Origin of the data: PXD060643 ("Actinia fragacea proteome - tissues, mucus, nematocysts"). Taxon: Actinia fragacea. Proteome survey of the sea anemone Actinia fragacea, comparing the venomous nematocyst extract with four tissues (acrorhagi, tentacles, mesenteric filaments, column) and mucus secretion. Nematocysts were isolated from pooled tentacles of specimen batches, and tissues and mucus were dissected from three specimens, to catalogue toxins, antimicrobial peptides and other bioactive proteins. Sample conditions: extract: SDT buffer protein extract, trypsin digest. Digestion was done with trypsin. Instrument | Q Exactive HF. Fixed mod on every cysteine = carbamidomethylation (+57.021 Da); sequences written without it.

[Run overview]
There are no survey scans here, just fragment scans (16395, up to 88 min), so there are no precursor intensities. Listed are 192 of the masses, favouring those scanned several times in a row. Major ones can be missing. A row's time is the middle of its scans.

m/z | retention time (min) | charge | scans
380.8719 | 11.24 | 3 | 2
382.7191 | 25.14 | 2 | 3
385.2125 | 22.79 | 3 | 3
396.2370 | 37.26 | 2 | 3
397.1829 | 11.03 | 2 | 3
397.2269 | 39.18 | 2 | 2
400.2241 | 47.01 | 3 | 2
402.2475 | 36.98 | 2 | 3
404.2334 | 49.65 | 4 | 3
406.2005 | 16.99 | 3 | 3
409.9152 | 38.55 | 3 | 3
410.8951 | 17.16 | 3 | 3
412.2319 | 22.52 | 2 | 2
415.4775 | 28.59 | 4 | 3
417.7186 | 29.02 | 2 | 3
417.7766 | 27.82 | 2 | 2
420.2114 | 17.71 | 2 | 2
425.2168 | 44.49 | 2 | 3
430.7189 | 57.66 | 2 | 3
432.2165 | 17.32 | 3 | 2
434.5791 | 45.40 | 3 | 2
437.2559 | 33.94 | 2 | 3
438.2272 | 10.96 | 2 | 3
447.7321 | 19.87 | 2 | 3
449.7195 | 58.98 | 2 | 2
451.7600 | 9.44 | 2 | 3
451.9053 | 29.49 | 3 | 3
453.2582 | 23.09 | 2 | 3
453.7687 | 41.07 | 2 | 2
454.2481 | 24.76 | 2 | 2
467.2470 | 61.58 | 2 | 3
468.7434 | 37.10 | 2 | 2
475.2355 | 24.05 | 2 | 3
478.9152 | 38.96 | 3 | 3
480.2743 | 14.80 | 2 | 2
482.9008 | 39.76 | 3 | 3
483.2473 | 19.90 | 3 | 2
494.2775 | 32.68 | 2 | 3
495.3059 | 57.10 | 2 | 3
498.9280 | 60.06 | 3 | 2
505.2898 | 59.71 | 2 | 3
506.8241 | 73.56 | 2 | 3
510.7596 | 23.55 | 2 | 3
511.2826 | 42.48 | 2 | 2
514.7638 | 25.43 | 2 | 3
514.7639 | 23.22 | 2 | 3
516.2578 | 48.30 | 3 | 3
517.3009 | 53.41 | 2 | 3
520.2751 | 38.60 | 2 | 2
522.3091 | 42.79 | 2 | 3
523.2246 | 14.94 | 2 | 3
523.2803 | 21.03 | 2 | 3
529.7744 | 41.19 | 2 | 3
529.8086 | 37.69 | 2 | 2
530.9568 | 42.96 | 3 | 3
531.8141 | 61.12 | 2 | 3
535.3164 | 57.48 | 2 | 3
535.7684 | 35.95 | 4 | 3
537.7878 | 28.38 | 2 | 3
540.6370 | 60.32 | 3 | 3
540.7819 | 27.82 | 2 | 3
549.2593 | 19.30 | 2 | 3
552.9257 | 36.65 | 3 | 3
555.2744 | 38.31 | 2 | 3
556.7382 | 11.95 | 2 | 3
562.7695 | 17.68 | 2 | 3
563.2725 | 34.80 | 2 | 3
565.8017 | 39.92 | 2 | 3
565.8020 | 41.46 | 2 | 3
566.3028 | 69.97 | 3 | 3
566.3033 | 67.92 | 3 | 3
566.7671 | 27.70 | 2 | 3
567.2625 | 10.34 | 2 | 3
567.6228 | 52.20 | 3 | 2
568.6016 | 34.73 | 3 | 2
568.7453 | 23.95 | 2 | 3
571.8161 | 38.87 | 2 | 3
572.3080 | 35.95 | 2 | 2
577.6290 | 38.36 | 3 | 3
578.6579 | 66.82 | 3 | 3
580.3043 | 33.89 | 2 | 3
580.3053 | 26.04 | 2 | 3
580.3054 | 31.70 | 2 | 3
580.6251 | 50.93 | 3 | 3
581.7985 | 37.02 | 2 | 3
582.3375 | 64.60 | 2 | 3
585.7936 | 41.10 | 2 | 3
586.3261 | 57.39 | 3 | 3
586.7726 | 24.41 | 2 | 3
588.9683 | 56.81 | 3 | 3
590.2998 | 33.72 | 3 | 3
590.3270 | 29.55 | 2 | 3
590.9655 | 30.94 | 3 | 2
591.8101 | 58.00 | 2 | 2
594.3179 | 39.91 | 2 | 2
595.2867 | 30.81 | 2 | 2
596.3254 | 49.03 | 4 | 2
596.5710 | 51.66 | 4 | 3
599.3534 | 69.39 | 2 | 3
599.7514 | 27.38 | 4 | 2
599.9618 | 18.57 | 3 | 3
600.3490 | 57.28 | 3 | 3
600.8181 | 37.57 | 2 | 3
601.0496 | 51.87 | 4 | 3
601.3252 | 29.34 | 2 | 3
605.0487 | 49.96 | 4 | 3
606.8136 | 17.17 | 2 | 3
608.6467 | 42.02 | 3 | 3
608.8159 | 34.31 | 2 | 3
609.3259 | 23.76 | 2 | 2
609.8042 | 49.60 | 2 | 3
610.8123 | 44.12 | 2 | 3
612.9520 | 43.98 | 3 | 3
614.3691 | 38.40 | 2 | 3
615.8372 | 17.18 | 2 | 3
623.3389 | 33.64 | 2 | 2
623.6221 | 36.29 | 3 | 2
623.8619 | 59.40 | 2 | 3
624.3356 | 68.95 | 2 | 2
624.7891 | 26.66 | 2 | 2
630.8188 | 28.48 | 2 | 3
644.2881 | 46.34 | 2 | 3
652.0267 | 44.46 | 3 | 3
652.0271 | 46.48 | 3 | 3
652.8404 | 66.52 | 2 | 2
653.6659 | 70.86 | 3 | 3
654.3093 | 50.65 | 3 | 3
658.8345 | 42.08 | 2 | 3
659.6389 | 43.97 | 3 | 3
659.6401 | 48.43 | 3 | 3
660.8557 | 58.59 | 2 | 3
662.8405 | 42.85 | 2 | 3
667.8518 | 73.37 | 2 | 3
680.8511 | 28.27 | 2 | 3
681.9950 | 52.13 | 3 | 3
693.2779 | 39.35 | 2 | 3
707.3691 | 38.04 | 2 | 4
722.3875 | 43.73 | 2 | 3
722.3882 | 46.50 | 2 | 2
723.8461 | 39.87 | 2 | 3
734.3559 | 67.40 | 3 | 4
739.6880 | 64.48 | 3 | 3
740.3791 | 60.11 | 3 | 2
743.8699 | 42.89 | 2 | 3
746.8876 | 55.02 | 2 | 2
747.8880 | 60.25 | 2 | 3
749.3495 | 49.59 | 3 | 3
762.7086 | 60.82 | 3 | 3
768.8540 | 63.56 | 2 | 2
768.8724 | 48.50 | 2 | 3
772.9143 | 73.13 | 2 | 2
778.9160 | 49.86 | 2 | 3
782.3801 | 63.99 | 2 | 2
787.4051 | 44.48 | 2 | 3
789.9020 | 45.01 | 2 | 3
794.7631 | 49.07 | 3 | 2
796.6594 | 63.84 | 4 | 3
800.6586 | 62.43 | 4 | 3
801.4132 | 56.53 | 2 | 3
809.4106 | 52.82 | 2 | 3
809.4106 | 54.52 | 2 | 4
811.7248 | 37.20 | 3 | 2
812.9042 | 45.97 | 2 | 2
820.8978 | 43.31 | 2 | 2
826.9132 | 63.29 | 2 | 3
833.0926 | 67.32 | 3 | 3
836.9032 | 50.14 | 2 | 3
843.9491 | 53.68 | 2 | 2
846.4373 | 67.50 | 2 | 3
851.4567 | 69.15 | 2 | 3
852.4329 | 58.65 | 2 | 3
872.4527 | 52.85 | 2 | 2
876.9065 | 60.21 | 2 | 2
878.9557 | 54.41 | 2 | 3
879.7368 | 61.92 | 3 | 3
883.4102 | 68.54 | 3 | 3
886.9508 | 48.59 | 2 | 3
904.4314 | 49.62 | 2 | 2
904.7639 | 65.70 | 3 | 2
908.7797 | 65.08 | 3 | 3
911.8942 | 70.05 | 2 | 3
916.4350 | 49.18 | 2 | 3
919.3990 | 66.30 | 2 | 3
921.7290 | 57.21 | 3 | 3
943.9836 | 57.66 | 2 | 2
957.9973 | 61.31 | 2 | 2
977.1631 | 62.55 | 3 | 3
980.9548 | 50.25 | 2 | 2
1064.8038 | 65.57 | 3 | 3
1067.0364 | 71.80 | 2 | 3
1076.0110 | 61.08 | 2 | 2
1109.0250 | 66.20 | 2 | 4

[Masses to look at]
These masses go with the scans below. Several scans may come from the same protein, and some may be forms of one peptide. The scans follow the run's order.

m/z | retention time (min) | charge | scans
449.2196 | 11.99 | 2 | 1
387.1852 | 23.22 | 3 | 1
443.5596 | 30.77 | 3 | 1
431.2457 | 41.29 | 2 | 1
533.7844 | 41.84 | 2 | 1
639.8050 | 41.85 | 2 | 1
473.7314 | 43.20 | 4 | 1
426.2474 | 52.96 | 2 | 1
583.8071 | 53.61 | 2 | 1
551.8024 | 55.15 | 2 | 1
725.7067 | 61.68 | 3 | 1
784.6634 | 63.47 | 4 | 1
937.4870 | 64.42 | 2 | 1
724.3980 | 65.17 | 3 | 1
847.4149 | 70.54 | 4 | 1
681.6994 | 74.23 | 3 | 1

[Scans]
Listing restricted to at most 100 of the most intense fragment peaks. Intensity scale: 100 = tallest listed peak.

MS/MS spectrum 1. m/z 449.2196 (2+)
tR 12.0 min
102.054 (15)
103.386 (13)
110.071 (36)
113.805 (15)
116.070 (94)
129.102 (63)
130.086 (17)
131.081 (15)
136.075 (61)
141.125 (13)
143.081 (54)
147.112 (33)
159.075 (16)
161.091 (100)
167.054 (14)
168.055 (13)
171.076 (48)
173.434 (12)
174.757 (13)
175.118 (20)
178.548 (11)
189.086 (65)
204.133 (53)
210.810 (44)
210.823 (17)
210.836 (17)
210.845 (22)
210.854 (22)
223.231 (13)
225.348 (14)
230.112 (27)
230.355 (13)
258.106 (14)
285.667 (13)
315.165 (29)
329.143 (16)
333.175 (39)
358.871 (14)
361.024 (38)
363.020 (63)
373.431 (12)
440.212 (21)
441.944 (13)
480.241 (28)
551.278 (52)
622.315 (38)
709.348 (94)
Sequence: STSAAFEGK (prob. 99%)
Protein: UPF0577 protein KIAA1324-like (LOC116295656, A0A6P8HVN7, Actinia tenebrosa)
Peak annotations:
102.054: E immonium
129.102: y1-H2O
130.086: y1-NH3
131.081: int. SA-CO
143.081: int. AA
147.112: y1
159.075: int. SA
161.091: a2
171.076: b2-H2O
189.086: b2
204.133: y2
230.112: int. SAA
258.106: b3-H2O
315.165: y3-H2O
329.143: b4-H2O
333.175: y3
440.212: precursor-H2O^2
480.241: y4
551.278: y5
622.315: y6
709.348: y7

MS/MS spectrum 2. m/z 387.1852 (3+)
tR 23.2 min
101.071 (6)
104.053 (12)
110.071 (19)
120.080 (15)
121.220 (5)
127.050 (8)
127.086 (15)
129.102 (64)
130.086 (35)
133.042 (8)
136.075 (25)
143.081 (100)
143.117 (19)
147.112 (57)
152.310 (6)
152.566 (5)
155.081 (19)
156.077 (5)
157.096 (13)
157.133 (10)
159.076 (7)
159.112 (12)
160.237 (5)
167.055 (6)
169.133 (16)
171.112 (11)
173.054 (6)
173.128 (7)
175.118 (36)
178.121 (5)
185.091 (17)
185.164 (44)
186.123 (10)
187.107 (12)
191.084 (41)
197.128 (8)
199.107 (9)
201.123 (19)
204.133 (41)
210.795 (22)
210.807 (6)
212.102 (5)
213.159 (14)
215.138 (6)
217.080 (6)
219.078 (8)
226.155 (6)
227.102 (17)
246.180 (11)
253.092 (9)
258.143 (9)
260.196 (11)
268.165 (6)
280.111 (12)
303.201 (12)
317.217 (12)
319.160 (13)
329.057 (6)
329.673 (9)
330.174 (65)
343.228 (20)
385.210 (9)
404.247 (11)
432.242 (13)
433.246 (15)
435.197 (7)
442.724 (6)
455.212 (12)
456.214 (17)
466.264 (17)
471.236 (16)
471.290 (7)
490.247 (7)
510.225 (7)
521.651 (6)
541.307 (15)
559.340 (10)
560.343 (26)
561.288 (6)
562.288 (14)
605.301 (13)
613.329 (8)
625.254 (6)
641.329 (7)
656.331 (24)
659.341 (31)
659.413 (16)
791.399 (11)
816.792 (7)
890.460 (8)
Sequence: SMGDIDHSLGK (prob. 99%)
Protein: Glutathione S-transferase DHAR1, mitochondrial-like (LOC116296503, A0A6P8HYC5, Actinia tenebrosa)
Peak annotations:
104.053: M immonium
110.071: H immonium
129.102: y1-H2O
130.086: y1-NH3
147.112: y1
159.112: y3^2
186.123: y2-H2O
187.107: y2-NH3
191.084: a2
204.133: y2
219.078: b2
258.143: int. SLG
317.217: y3
385.210: y7^2
404.247: y4
442.724: y8^2
471.236: y9^2
541.307: y5
656.331: y6

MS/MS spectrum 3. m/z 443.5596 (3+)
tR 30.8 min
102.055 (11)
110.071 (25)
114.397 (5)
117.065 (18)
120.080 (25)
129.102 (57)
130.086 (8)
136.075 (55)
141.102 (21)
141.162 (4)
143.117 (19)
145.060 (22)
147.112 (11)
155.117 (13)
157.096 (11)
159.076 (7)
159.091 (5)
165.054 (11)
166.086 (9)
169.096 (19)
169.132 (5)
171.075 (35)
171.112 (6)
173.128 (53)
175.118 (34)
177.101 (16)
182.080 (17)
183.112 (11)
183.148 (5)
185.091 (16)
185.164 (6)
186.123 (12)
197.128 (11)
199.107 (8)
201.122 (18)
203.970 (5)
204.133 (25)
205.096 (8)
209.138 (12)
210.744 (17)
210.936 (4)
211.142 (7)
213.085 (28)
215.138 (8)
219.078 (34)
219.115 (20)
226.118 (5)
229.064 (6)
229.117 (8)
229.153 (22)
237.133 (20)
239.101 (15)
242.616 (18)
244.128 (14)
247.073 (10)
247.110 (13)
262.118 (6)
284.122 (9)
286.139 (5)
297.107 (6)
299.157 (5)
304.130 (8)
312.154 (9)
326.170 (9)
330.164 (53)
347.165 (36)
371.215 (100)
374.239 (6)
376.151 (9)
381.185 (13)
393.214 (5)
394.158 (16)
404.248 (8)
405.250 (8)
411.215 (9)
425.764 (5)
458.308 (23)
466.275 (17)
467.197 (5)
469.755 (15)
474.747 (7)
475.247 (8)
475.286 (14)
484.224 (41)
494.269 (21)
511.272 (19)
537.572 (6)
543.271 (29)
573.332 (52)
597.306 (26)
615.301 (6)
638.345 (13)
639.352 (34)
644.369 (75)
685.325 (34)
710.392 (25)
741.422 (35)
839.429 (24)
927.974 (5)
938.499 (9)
Sequence: SGVM[+15.9949]VELLHGDR (prob. 99%)
Protein: UPF0577 protein KIAA1324-like (LOC116295656, A0A6P8HVN7, Actinia tenebrosa)
Peak annotations:
102.055: E immonium
110.071: H immonium
117.065: a2
145.060: b2
175.118: y1
226.118: b3-H2O
242.616: y4^2
244.128: b3
299.157: y5^2
304.130: int. GVM[+15.9949]
347.165: y3
376.151: int. M[+15.9949]VE
411.215: y7-H2O^2
467.197: y4-NH3
469.755: y8^2
484.224: y4
511.272: y9-CH4SO^2
543.271: y9^2
597.306: y5
710.392: y6
839.429: y7
938.499: y8

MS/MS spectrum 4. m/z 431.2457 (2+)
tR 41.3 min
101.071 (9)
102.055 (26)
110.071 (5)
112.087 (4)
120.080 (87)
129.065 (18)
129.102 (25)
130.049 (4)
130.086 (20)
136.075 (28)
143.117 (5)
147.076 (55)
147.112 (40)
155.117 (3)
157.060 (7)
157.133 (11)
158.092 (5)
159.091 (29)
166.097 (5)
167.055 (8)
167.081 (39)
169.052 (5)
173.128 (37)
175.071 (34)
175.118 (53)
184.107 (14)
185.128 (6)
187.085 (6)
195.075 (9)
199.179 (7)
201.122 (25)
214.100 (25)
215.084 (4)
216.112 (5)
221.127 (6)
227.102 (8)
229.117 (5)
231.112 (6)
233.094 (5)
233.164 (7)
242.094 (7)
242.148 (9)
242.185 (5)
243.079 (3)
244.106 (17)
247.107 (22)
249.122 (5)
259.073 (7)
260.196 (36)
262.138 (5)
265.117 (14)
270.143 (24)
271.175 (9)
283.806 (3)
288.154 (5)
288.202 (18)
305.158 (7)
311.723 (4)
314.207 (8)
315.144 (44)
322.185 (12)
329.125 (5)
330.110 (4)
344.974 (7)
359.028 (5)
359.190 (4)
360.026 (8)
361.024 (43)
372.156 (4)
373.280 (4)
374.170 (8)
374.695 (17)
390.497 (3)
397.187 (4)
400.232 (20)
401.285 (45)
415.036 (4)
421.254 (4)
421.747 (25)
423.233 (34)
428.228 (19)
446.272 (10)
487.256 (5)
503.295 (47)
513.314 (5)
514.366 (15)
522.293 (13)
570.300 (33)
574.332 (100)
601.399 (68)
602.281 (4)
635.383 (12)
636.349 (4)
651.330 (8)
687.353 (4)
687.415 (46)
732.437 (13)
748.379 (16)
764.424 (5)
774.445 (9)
Sequence: SSLAGWIK (prob. 99%)
Protein: Glutathione S-transferase DHAR1, mitochondrial-like (LOC116296503, A0A6P8HYC5, Actinia tenebrosa)
Peak annotations:
129.102: y1-H2O
130.086: y1-NH3
147.076: a2
147.112: y1
157.060: b2-H2O
159.091: W immonium
175.071: b2
242.148: int. LAG
242.185: y2-H2O
260.196: y2
270.143: b3-H2O
288.154: b3
315.144: int. AGW
359.190: b4
428.228: int. LAGW
446.272: y3
503.295: y4
574.332: y5
687.415: y6
774.445: y7

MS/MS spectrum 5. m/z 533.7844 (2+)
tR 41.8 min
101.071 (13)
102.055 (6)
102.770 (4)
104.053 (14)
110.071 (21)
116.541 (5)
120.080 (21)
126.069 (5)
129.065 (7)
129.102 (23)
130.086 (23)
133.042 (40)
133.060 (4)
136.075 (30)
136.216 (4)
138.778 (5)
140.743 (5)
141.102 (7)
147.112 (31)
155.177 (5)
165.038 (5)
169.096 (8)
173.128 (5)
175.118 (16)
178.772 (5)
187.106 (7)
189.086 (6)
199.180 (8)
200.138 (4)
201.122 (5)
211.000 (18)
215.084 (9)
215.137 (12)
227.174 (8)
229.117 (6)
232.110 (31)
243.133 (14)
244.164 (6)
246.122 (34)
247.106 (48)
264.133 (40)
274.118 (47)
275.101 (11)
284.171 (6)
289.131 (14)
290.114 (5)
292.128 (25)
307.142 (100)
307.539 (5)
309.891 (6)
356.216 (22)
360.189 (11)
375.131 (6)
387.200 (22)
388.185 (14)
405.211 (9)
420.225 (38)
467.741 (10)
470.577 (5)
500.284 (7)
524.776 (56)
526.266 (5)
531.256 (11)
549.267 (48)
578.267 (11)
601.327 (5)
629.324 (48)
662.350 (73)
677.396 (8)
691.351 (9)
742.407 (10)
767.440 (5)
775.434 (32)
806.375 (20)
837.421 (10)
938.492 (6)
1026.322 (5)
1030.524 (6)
Sequence: QYILEICK (prob. 99%)
Protein: T-complex protein 1 subunit delta (LOC116287567, A0A6P8HBP9, Actinia tenebrosa)
Peak annotations:
101.071: a1
102.055: E immonium
129.102: y1-H2O
130.086: y1-NH3
133.042: C(cam) immonium
136.075: Y immonium
147.112: y1
199.180: int. IL-CO
215.137: int. LE-CO
227.174: int. IL
243.133: int. LE
264.133: a2
274.118: b2-H2O
275.101: b2-NH3
289.131: y2-H2O
290.114: y2-NH3
292.128: b2
307.142: y2
356.216: int. ILE
387.200: b3-H2O
388.185: b3-NH3
405.211: b3
420.225: y3
500.284: b4-H2O
524.776: precursor-H2O^2
531.256: y4-H2O
549.267: y4
629.324: b5-H2O
662.350: y5
742.407: b6-H2O
775.434: y6
938.492: y7

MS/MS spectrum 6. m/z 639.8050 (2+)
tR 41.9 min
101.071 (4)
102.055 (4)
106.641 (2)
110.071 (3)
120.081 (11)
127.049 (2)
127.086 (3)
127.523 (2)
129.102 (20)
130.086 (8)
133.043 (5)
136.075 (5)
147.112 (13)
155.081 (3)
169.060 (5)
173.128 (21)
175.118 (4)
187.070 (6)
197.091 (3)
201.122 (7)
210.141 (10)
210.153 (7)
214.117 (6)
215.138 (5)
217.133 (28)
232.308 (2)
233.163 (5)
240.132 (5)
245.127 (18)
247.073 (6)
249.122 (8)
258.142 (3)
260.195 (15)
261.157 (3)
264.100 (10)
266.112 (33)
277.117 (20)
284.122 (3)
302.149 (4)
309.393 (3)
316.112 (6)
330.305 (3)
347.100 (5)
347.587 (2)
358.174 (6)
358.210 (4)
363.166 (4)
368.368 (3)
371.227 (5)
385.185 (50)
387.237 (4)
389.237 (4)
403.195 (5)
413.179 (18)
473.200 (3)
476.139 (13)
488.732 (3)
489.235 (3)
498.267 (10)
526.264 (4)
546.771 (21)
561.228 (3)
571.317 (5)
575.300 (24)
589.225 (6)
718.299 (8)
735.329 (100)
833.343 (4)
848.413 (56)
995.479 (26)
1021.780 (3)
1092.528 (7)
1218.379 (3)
Sequence: EGPFICGEELK (prob. 99%)
Protein: Glutathione S-transferase DHAR1, mitochondrial-like (LOC116296503, A0A6P8HYC5, Actinia tenebrosa)
Peak annotations:
102.055: a1
120.081: F immonium
127.086: int. GP-CO
129.102: y1-H2O
130.086: y1-NH3
133.043: C(cam) immonium
147.112: y1
155.081: int. GP
169.060: b2-H2O
187.070: b2
217.133: int. PF-CO
233.163: int. FI-CO
245.127: int. PF
260.195: y2
261.157: int. FI
266.112: b3-H2O
284.122: b3
302.149: int. GPF
316.112: int. GEE
347.100: int. CGE
358.210: int. PFI
371.227: y3-H2O
389.237: y3
413.179: b4-H2O
476.139: int. CGEE
489.235: y8-H2O^2
526.264: b5-H2O
546.771: y9^2
575.300: y5
718.299: y6-NH3
735.329: y6
848.413: y7
995.479: y8
1092.528: y9

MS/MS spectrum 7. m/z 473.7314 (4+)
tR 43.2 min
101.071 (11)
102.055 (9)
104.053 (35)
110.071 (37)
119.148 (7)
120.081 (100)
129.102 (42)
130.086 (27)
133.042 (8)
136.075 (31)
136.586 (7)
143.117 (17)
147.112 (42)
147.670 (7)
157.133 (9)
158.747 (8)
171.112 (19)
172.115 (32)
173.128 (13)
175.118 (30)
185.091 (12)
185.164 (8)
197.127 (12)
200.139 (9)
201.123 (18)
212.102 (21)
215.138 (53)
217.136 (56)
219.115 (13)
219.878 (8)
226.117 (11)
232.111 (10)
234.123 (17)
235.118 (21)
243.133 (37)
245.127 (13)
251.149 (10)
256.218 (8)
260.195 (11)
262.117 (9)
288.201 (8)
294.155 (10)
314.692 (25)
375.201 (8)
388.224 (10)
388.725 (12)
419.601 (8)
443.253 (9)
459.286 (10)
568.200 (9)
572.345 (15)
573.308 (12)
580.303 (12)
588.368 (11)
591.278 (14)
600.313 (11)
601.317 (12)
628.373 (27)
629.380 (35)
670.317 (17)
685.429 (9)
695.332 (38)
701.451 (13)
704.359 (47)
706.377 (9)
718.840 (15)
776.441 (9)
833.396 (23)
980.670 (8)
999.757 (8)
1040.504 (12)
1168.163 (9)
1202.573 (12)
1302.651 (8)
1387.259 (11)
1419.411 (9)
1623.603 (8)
Sequence: not identified

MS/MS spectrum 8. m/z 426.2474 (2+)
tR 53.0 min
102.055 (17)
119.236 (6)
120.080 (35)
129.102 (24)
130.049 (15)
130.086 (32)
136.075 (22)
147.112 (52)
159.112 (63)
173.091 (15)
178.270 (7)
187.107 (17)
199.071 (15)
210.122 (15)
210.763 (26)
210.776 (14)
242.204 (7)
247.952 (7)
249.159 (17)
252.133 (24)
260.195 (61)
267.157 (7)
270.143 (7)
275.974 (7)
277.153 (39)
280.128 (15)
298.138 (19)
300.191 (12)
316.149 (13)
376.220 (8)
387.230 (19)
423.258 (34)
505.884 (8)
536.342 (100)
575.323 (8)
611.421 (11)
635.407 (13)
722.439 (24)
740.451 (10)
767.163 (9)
Sequence: [+42.0106]-SSVLYLK (prob. 99%)
Protein: Glutathione S-transferase DHAR1, mitochondrial-like (LOC116296503, A0A6P8HYC5, Actinia tenebrosa)
Peak annotations:
102.055: a1
129.102: y1-H2O
130.049: b1
130.086: y1-NH3
136.075: Y immonium
147.112: y1
159.112: int. SV-CO
187.107: int. SV
199.071: b2-H2O
249.159: int. LY-CO
260.195: y2
277.153: int. LY
298.138: b3-H2O
300.191: int. SVL
316.149: b3
376.220: int. VLY
423.258: y3
536.342: y4
635.407: y5
722.439: y6

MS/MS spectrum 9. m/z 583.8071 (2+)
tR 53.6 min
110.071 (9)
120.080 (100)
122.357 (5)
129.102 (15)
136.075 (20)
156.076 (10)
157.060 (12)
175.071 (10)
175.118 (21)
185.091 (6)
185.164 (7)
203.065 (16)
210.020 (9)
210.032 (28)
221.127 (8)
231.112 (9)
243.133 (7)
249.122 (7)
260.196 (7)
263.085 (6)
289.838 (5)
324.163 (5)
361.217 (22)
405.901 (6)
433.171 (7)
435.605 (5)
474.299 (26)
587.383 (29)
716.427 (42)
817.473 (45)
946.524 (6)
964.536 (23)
Sequence: SDFTELIVSR (prob. 99%)
Protein: Reticulon-like protein (LOC116292711, A0A6P8HLT4, Actinia tenebrosa)
Peak annotations:
120.080: F immonium
175.071: a2
175.118: y1
203.065: b2
221.127: int. FT-CO
231.112: int. FT-H2O
243.133: int. EL
249.122: int. FT
361.217: y3
433.171: b4-H2O
474.299: y4
587.383: y5
716.427: y6
817.473: y7
946.524: y8-H2O
964.536: y8

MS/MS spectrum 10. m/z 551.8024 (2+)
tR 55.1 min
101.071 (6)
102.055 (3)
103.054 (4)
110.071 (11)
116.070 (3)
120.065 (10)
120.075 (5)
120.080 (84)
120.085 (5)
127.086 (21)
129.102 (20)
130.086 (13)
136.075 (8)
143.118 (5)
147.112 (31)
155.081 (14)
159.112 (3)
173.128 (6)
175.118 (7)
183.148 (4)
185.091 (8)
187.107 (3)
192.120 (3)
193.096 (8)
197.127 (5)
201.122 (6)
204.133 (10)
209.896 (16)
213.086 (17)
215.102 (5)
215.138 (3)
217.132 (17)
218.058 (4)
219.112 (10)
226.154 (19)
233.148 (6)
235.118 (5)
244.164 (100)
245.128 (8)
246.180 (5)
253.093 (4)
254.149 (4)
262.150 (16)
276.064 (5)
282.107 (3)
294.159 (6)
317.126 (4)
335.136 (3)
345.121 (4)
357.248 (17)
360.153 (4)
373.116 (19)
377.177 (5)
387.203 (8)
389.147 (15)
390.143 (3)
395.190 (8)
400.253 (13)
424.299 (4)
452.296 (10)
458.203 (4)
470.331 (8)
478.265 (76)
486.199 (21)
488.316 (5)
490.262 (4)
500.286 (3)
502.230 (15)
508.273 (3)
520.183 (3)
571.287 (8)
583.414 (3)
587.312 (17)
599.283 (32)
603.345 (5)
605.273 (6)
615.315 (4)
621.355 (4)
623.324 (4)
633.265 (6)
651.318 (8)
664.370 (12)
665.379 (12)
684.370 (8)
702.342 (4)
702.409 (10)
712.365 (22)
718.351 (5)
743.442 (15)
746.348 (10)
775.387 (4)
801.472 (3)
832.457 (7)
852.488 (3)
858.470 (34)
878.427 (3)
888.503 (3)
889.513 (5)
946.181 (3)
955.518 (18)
Sequence: FPDCILLPK (prob. 99%)
Protein: Glutathione S-transferase DHAR1, mitochondrial-like (LOC116296503, A0A6P8HYC5, Actinia tenebrosa)
Peak annotations:
120.080: F immonium
129.102: y1-H2O
130.086: y1-NH3
147.112: y1
185.091: int. PD-CO
213.086: int. PD
217.132: a2
226.154: y2-H2O
244.164: y2
245.128: b2
276.064: int. DC
357.248: y3
360.153: b3
373.116: int. PDC
387.203: int. CIL
389.147: int. DCI
470.331: y4
478.265: y8^2
486.199: int. PDCI
500.286: int. CILL
502.230: int. DCIL
520.183: b4
583.414: y5
599.283: int. PDCIL
605.273: a5
633.265: b5
712.365: int. PDCILL
718.351: a6
743.442: y6
746.348: b6
858.470: y7
955.518: y8

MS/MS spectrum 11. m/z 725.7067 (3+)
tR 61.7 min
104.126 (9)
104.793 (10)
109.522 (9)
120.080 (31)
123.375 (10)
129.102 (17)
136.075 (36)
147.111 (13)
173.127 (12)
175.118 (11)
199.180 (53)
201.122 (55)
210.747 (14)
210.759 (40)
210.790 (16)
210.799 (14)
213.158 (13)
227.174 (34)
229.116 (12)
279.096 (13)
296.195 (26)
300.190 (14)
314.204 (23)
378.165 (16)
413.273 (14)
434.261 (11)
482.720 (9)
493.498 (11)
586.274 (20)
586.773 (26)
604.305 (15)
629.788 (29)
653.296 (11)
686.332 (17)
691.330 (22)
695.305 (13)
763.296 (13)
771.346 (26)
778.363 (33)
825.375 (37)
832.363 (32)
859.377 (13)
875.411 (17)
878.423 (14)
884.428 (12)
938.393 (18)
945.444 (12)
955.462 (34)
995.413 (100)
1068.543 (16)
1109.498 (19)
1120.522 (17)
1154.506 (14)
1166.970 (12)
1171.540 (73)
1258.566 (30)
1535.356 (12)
Sequence: ILSLVYDISPELHENYRN (prob. 99%)
Protein: V-type proton ATPase subunit G (LOC116294531, A0A6P8HZH9, Actinia tenebrosa)
Peak annotations:
136.075: Y immonium
199.180: a2
227.174: b2
296.195: b3-H2O
300.190: int. SLV
314.204: b3
378.165: int. VYD
413.273: int. LSLV
586.274: y9^2
586.773: y9^2 13C
629.788: y10^2
686.332: y11^2
695.305: y5
825.375: y13^2
832.363: y6
945.444: y7
1154.506: y9-NH3
1171.540: y9
1258.566: y10
Likely co-fragmented peptide: TPTQDLDIALLGCSSQDVSR (3+), giving y1 175.118, y5 604.305, y6 691.330, b7 771.346, y7 778.363, b8 884.428, y8 938.393, b9 955.462, y9 995.413, b10 1068.543

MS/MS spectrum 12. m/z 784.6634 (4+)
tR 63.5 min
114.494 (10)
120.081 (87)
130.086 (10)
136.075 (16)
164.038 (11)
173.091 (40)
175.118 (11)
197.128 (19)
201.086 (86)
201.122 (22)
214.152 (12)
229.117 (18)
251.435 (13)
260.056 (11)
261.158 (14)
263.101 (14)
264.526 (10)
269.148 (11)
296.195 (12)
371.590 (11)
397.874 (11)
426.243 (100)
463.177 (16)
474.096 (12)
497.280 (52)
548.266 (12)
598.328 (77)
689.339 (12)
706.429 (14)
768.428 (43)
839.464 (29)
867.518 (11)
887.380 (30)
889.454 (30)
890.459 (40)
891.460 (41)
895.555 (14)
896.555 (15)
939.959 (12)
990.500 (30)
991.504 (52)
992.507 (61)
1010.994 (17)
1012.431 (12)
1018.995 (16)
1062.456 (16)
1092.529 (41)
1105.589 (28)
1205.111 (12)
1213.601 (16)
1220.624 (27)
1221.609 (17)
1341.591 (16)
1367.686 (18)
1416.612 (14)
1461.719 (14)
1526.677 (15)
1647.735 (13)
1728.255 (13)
Sequence: AAEYLLEHNQGDNAKPVVSFIAGITAPPGR (prob. 90%)
Protein: Succinate--CoA ligase [ADP/GDP-forming] subunit alpha, mitochondrial (LOC116307395, A0A6P8J9G9, Actinia tenebrosa)
Peak annotations:
120.081: F immonium
136.075: Y immonium
175.118: y1
296.195: int. PVV
426.243: y4
497.280: y5
548.266: b5
598.328: y6
768.428: y8
839.464: y9
1018.995: b19^2
1092.529: b20^2
1341.591: b12
1526.677: b14

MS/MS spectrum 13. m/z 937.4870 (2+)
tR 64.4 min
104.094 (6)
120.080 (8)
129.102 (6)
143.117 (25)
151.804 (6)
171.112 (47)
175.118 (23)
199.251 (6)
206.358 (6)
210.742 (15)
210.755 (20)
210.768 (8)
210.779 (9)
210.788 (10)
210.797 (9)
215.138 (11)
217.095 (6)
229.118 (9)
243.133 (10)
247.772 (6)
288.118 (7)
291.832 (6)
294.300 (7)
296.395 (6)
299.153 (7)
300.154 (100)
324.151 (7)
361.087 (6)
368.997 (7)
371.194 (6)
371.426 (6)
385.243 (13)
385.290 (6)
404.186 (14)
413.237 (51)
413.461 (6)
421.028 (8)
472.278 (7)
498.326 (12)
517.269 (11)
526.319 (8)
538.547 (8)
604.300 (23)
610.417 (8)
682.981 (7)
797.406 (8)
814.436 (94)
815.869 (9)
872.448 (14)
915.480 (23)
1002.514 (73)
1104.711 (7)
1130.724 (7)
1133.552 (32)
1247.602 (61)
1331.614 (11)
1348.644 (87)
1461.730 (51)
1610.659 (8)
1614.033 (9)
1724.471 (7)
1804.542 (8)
Sequence: AVEILTNMSTPLSLNDR (prob. 99%)
Protein: T-complex protein 1 subunit delta (LOC116287567, A0A6P8HBP9, Actinia tenebrosa)
Peak annotations:
143.117: a2
171.112: b2
175.118: y1
215.138: int. LT
229.118: int. VE
243.133: int. EI
300.154: b3
385.243: a4
404.186: y3
413.237: b4
498.326: a5
517.269: y4
526.319: b5
604.300: y5
797.406: y7-NH3
814.436: y7
872.448: b8
915.480: y8
1002.514: y9
1133.552: y10
1247.602: y11
1331.614: y12-NH3
1348.644: y12
1461.730: y13

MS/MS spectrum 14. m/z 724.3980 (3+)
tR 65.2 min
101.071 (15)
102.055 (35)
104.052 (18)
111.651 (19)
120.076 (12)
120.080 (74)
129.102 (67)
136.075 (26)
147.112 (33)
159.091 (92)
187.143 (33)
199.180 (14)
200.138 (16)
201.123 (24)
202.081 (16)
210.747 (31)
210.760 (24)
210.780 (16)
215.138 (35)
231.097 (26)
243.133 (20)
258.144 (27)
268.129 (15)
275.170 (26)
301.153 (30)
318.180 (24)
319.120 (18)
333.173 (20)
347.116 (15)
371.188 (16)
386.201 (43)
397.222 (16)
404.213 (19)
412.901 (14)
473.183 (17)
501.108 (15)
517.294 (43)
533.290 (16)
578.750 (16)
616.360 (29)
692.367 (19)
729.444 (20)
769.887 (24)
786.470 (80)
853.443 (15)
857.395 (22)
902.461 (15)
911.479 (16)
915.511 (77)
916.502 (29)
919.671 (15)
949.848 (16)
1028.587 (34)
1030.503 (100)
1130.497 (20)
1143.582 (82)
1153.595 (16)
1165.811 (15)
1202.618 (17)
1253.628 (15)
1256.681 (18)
Sequence: KLGGTVEDTELIEGLVLEQK (prob. 99%)
Protein: T-complex protein 1 subunit delta (LOC116287567, A0A6P8HBP9, Actinia tenebrosa)
Peak annotations:
101.071: Q immonium
102.055: E immonium
129.102: y1-H2O
147.112: y1
258.144: y2-NH3
275.170: y2
371.188: int. LEQ
386.201: y3-H2O
404.213: y3
517.294: y4
616.360: y5
729.444: y6
769.887: b15-NH3^2
786.470: y7
915.511: y8
1028.587: y9
1030.503: b10
1143.582: b11
1256.681: b12

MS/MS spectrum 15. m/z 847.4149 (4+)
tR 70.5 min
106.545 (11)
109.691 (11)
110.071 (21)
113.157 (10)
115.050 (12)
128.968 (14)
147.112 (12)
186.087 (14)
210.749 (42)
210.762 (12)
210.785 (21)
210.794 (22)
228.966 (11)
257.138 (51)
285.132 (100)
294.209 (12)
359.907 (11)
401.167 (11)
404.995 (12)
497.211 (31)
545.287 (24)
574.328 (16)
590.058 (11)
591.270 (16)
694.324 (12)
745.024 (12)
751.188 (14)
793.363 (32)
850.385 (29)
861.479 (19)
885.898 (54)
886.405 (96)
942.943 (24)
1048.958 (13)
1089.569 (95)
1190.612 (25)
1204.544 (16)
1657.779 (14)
Sequence: HFPDPPLETHDVEANALGGQATPMSSLAGWIK (prob. 90%)
Protein: Glutathione S-transferase DHAR1, mitochondrial-like (LOC116296503, A0A6P8HYC5, Actinia tenebrosa)
Peak annotations:
110.071: H immonium
115.050: int. GG
147.112: y1
186.087: int. AN
257.138: a2
285.132: b2
497.211: b4
545.287: y10^2
574.328: y5
793.363: b14^2
850.385: b15^2
861.479: y8
885.898: b16^2
886.405: b16^2 13C
1089.569: y10
1190.612: y11

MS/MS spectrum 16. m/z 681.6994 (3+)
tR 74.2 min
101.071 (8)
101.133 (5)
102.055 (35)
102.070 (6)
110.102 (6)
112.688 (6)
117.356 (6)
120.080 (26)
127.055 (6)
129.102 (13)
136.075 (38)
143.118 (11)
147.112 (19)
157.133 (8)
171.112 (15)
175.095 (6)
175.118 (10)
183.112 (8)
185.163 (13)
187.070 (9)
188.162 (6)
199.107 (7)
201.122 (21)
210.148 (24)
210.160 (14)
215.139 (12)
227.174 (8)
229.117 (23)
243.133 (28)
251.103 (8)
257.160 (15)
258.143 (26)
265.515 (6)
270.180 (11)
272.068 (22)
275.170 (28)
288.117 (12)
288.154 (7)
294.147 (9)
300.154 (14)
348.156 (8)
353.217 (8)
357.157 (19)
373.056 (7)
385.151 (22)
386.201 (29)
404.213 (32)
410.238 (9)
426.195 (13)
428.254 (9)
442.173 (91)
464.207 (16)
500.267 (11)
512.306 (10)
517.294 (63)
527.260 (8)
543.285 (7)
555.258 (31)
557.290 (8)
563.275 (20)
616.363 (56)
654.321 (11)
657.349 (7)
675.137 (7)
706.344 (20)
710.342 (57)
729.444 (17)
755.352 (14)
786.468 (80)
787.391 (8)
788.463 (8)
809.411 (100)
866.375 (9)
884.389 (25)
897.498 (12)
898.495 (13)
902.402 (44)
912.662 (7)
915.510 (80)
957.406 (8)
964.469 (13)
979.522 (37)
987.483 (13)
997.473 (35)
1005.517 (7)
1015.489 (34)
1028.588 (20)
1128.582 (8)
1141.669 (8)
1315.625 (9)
Compared with scan 14, the neutral mass is about 128.10 Da lighter. The peaks in common include scan 14's y2, y3, y4, y5, y6, y7, y8 and y9. Shifted by that mass: that scan's b10 to 902.402 (b9 here), b11 to 1015.489 (b10 here), b12 to 1128.582 (b11 here).
Sequence: LGGTVEDTELIEGLVLEQK (prob. 99%)
Protein: T-complex protein 1 subunit delta (LOC116287567, A0A6P8HBP9, Actinia tenebrosa)
Peak annotations:
101.071: Q immonium
102.055: E immonium
129.102: y1-H2O
143.118: a2
147.112: y1
171.112: b2
183.112: int. TV-H2O
187.070: int. EG
201.122: int. TV
215.139: int. EL-CO
227.174: int. LI
229.117: int. VE
243.133: int. EL
257.160: y2-H2O
258.143: y2-NH3
270.180: int. GLV
275.170: y2
300.154: int. IEG
386.201: y3-H2O
404.213: y3
410.238: b5-H2O
500.267: y4-NH3
517.294: y4
557.290: b6
616.363: y5
729.444: y6
755.352: b8-H2O
786.468: y7
884.389: b9-H2O
897.498: y8-H2O
898.495: y8-H2O 13C
902.402: b9
915.510: y8
997.473: b10-H2O
1015.489: b10
1028.588: y9
1128.582: b11
1141.669: y10

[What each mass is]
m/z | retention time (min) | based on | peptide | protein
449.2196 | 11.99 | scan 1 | STSAAFEGK | UPF0577 protein KIAA1324-like (A0A6P8HVN7)
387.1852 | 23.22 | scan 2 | SMGDIDHSLGK | Glutathione S-transferase DHAR1, mitochondrial-like (A0A6P8HYC5)
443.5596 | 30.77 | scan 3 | SGVM[+15.9949]VELLHGDR | UPF0577 protein KIAA1324-like (A0A6P8HVN7)
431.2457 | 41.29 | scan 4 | SSLAGWIK | Glutathione S-transferase DHAR1, mitochondrial-like (A0A6P8HYC5)
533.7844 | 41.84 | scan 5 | QYILEICK | T-complex protein 1 subunit delta (A0A6P8HBP9)
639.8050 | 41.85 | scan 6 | EGPFICGEELK | Glutathione S-transferase DHAR1, mitochondrial-like (A0A6P8HYC5)
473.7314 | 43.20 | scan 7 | unknown | -
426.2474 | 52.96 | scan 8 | [+42.0106]-SSVLYLK | Glutathione S-transferase DHAR1, mitochondrial-like (A0A6P8HYC5)
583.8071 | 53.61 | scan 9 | SDFTELIVSR | Reticulon-like protein (A0A6P8HLT4)
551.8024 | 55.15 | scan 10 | FPDCILLPK | Glutathione S-transferase DHAR1, mitochondrial-like (A0A6P8HYC5)
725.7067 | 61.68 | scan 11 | ILSLVYDISPELHENYRN | V-type proton ATPase subunit G (A0A6P8HZH9)
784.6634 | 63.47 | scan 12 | AAEYLLEHNQGDNAKPVVSFIAGITAPPGR | Succinate--CoA ligase [ADP/GDP-forming] subunit alpha, mitochondrial (A0A6P8J9G9)
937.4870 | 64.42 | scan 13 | AVEILTNMSTPLSLNDR | T-complex protein 1 subunit delta (A0A6P8HBP9)
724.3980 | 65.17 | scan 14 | KLGGTVEDTELIEGLVLEQK | T-complex protein 1 subunit delta (A0A6P8HBP9)
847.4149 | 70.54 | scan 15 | HFPDPPLETHDVEANALGGQATPMSSLAGWIK | Glutathione S-transferase DHAR1, mitochondrial-like (A0A6P8HYC5)
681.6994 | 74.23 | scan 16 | LGGTVEDTELIEGLVLEQK | T-complex protein 1 subunit delta (A0A6P8HBP9)

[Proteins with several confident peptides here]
- Scans 1 and 3: 2 peptides of UPF0577 protein KIAA1324-like (LOC116295656, A0A6P8HVN7, Actinia tenebrosa). These scans cover residues 573-581 and 799-810 of its 994 residues.
- Scans 2, 4, 6, 8, 10 and 15: 6 peptides of Glutathione S-transferase DHAR1, mitochondrial-like (LOC116296503, A0A6P8HYC5, Actinia tenebrosa). These scans cover residues 2-8, 89-120, 137-147 and 149-168 of its 236 residues.
- Scans 5, 13, 14 and 16: 4 peptides of T-complex protein 1 subunit delta (LOC116287567, A0A6P8HBP9, Actinia tenebrosa). These scans cover residues 141-157, 210-229 and 280-287 of its 537 residues.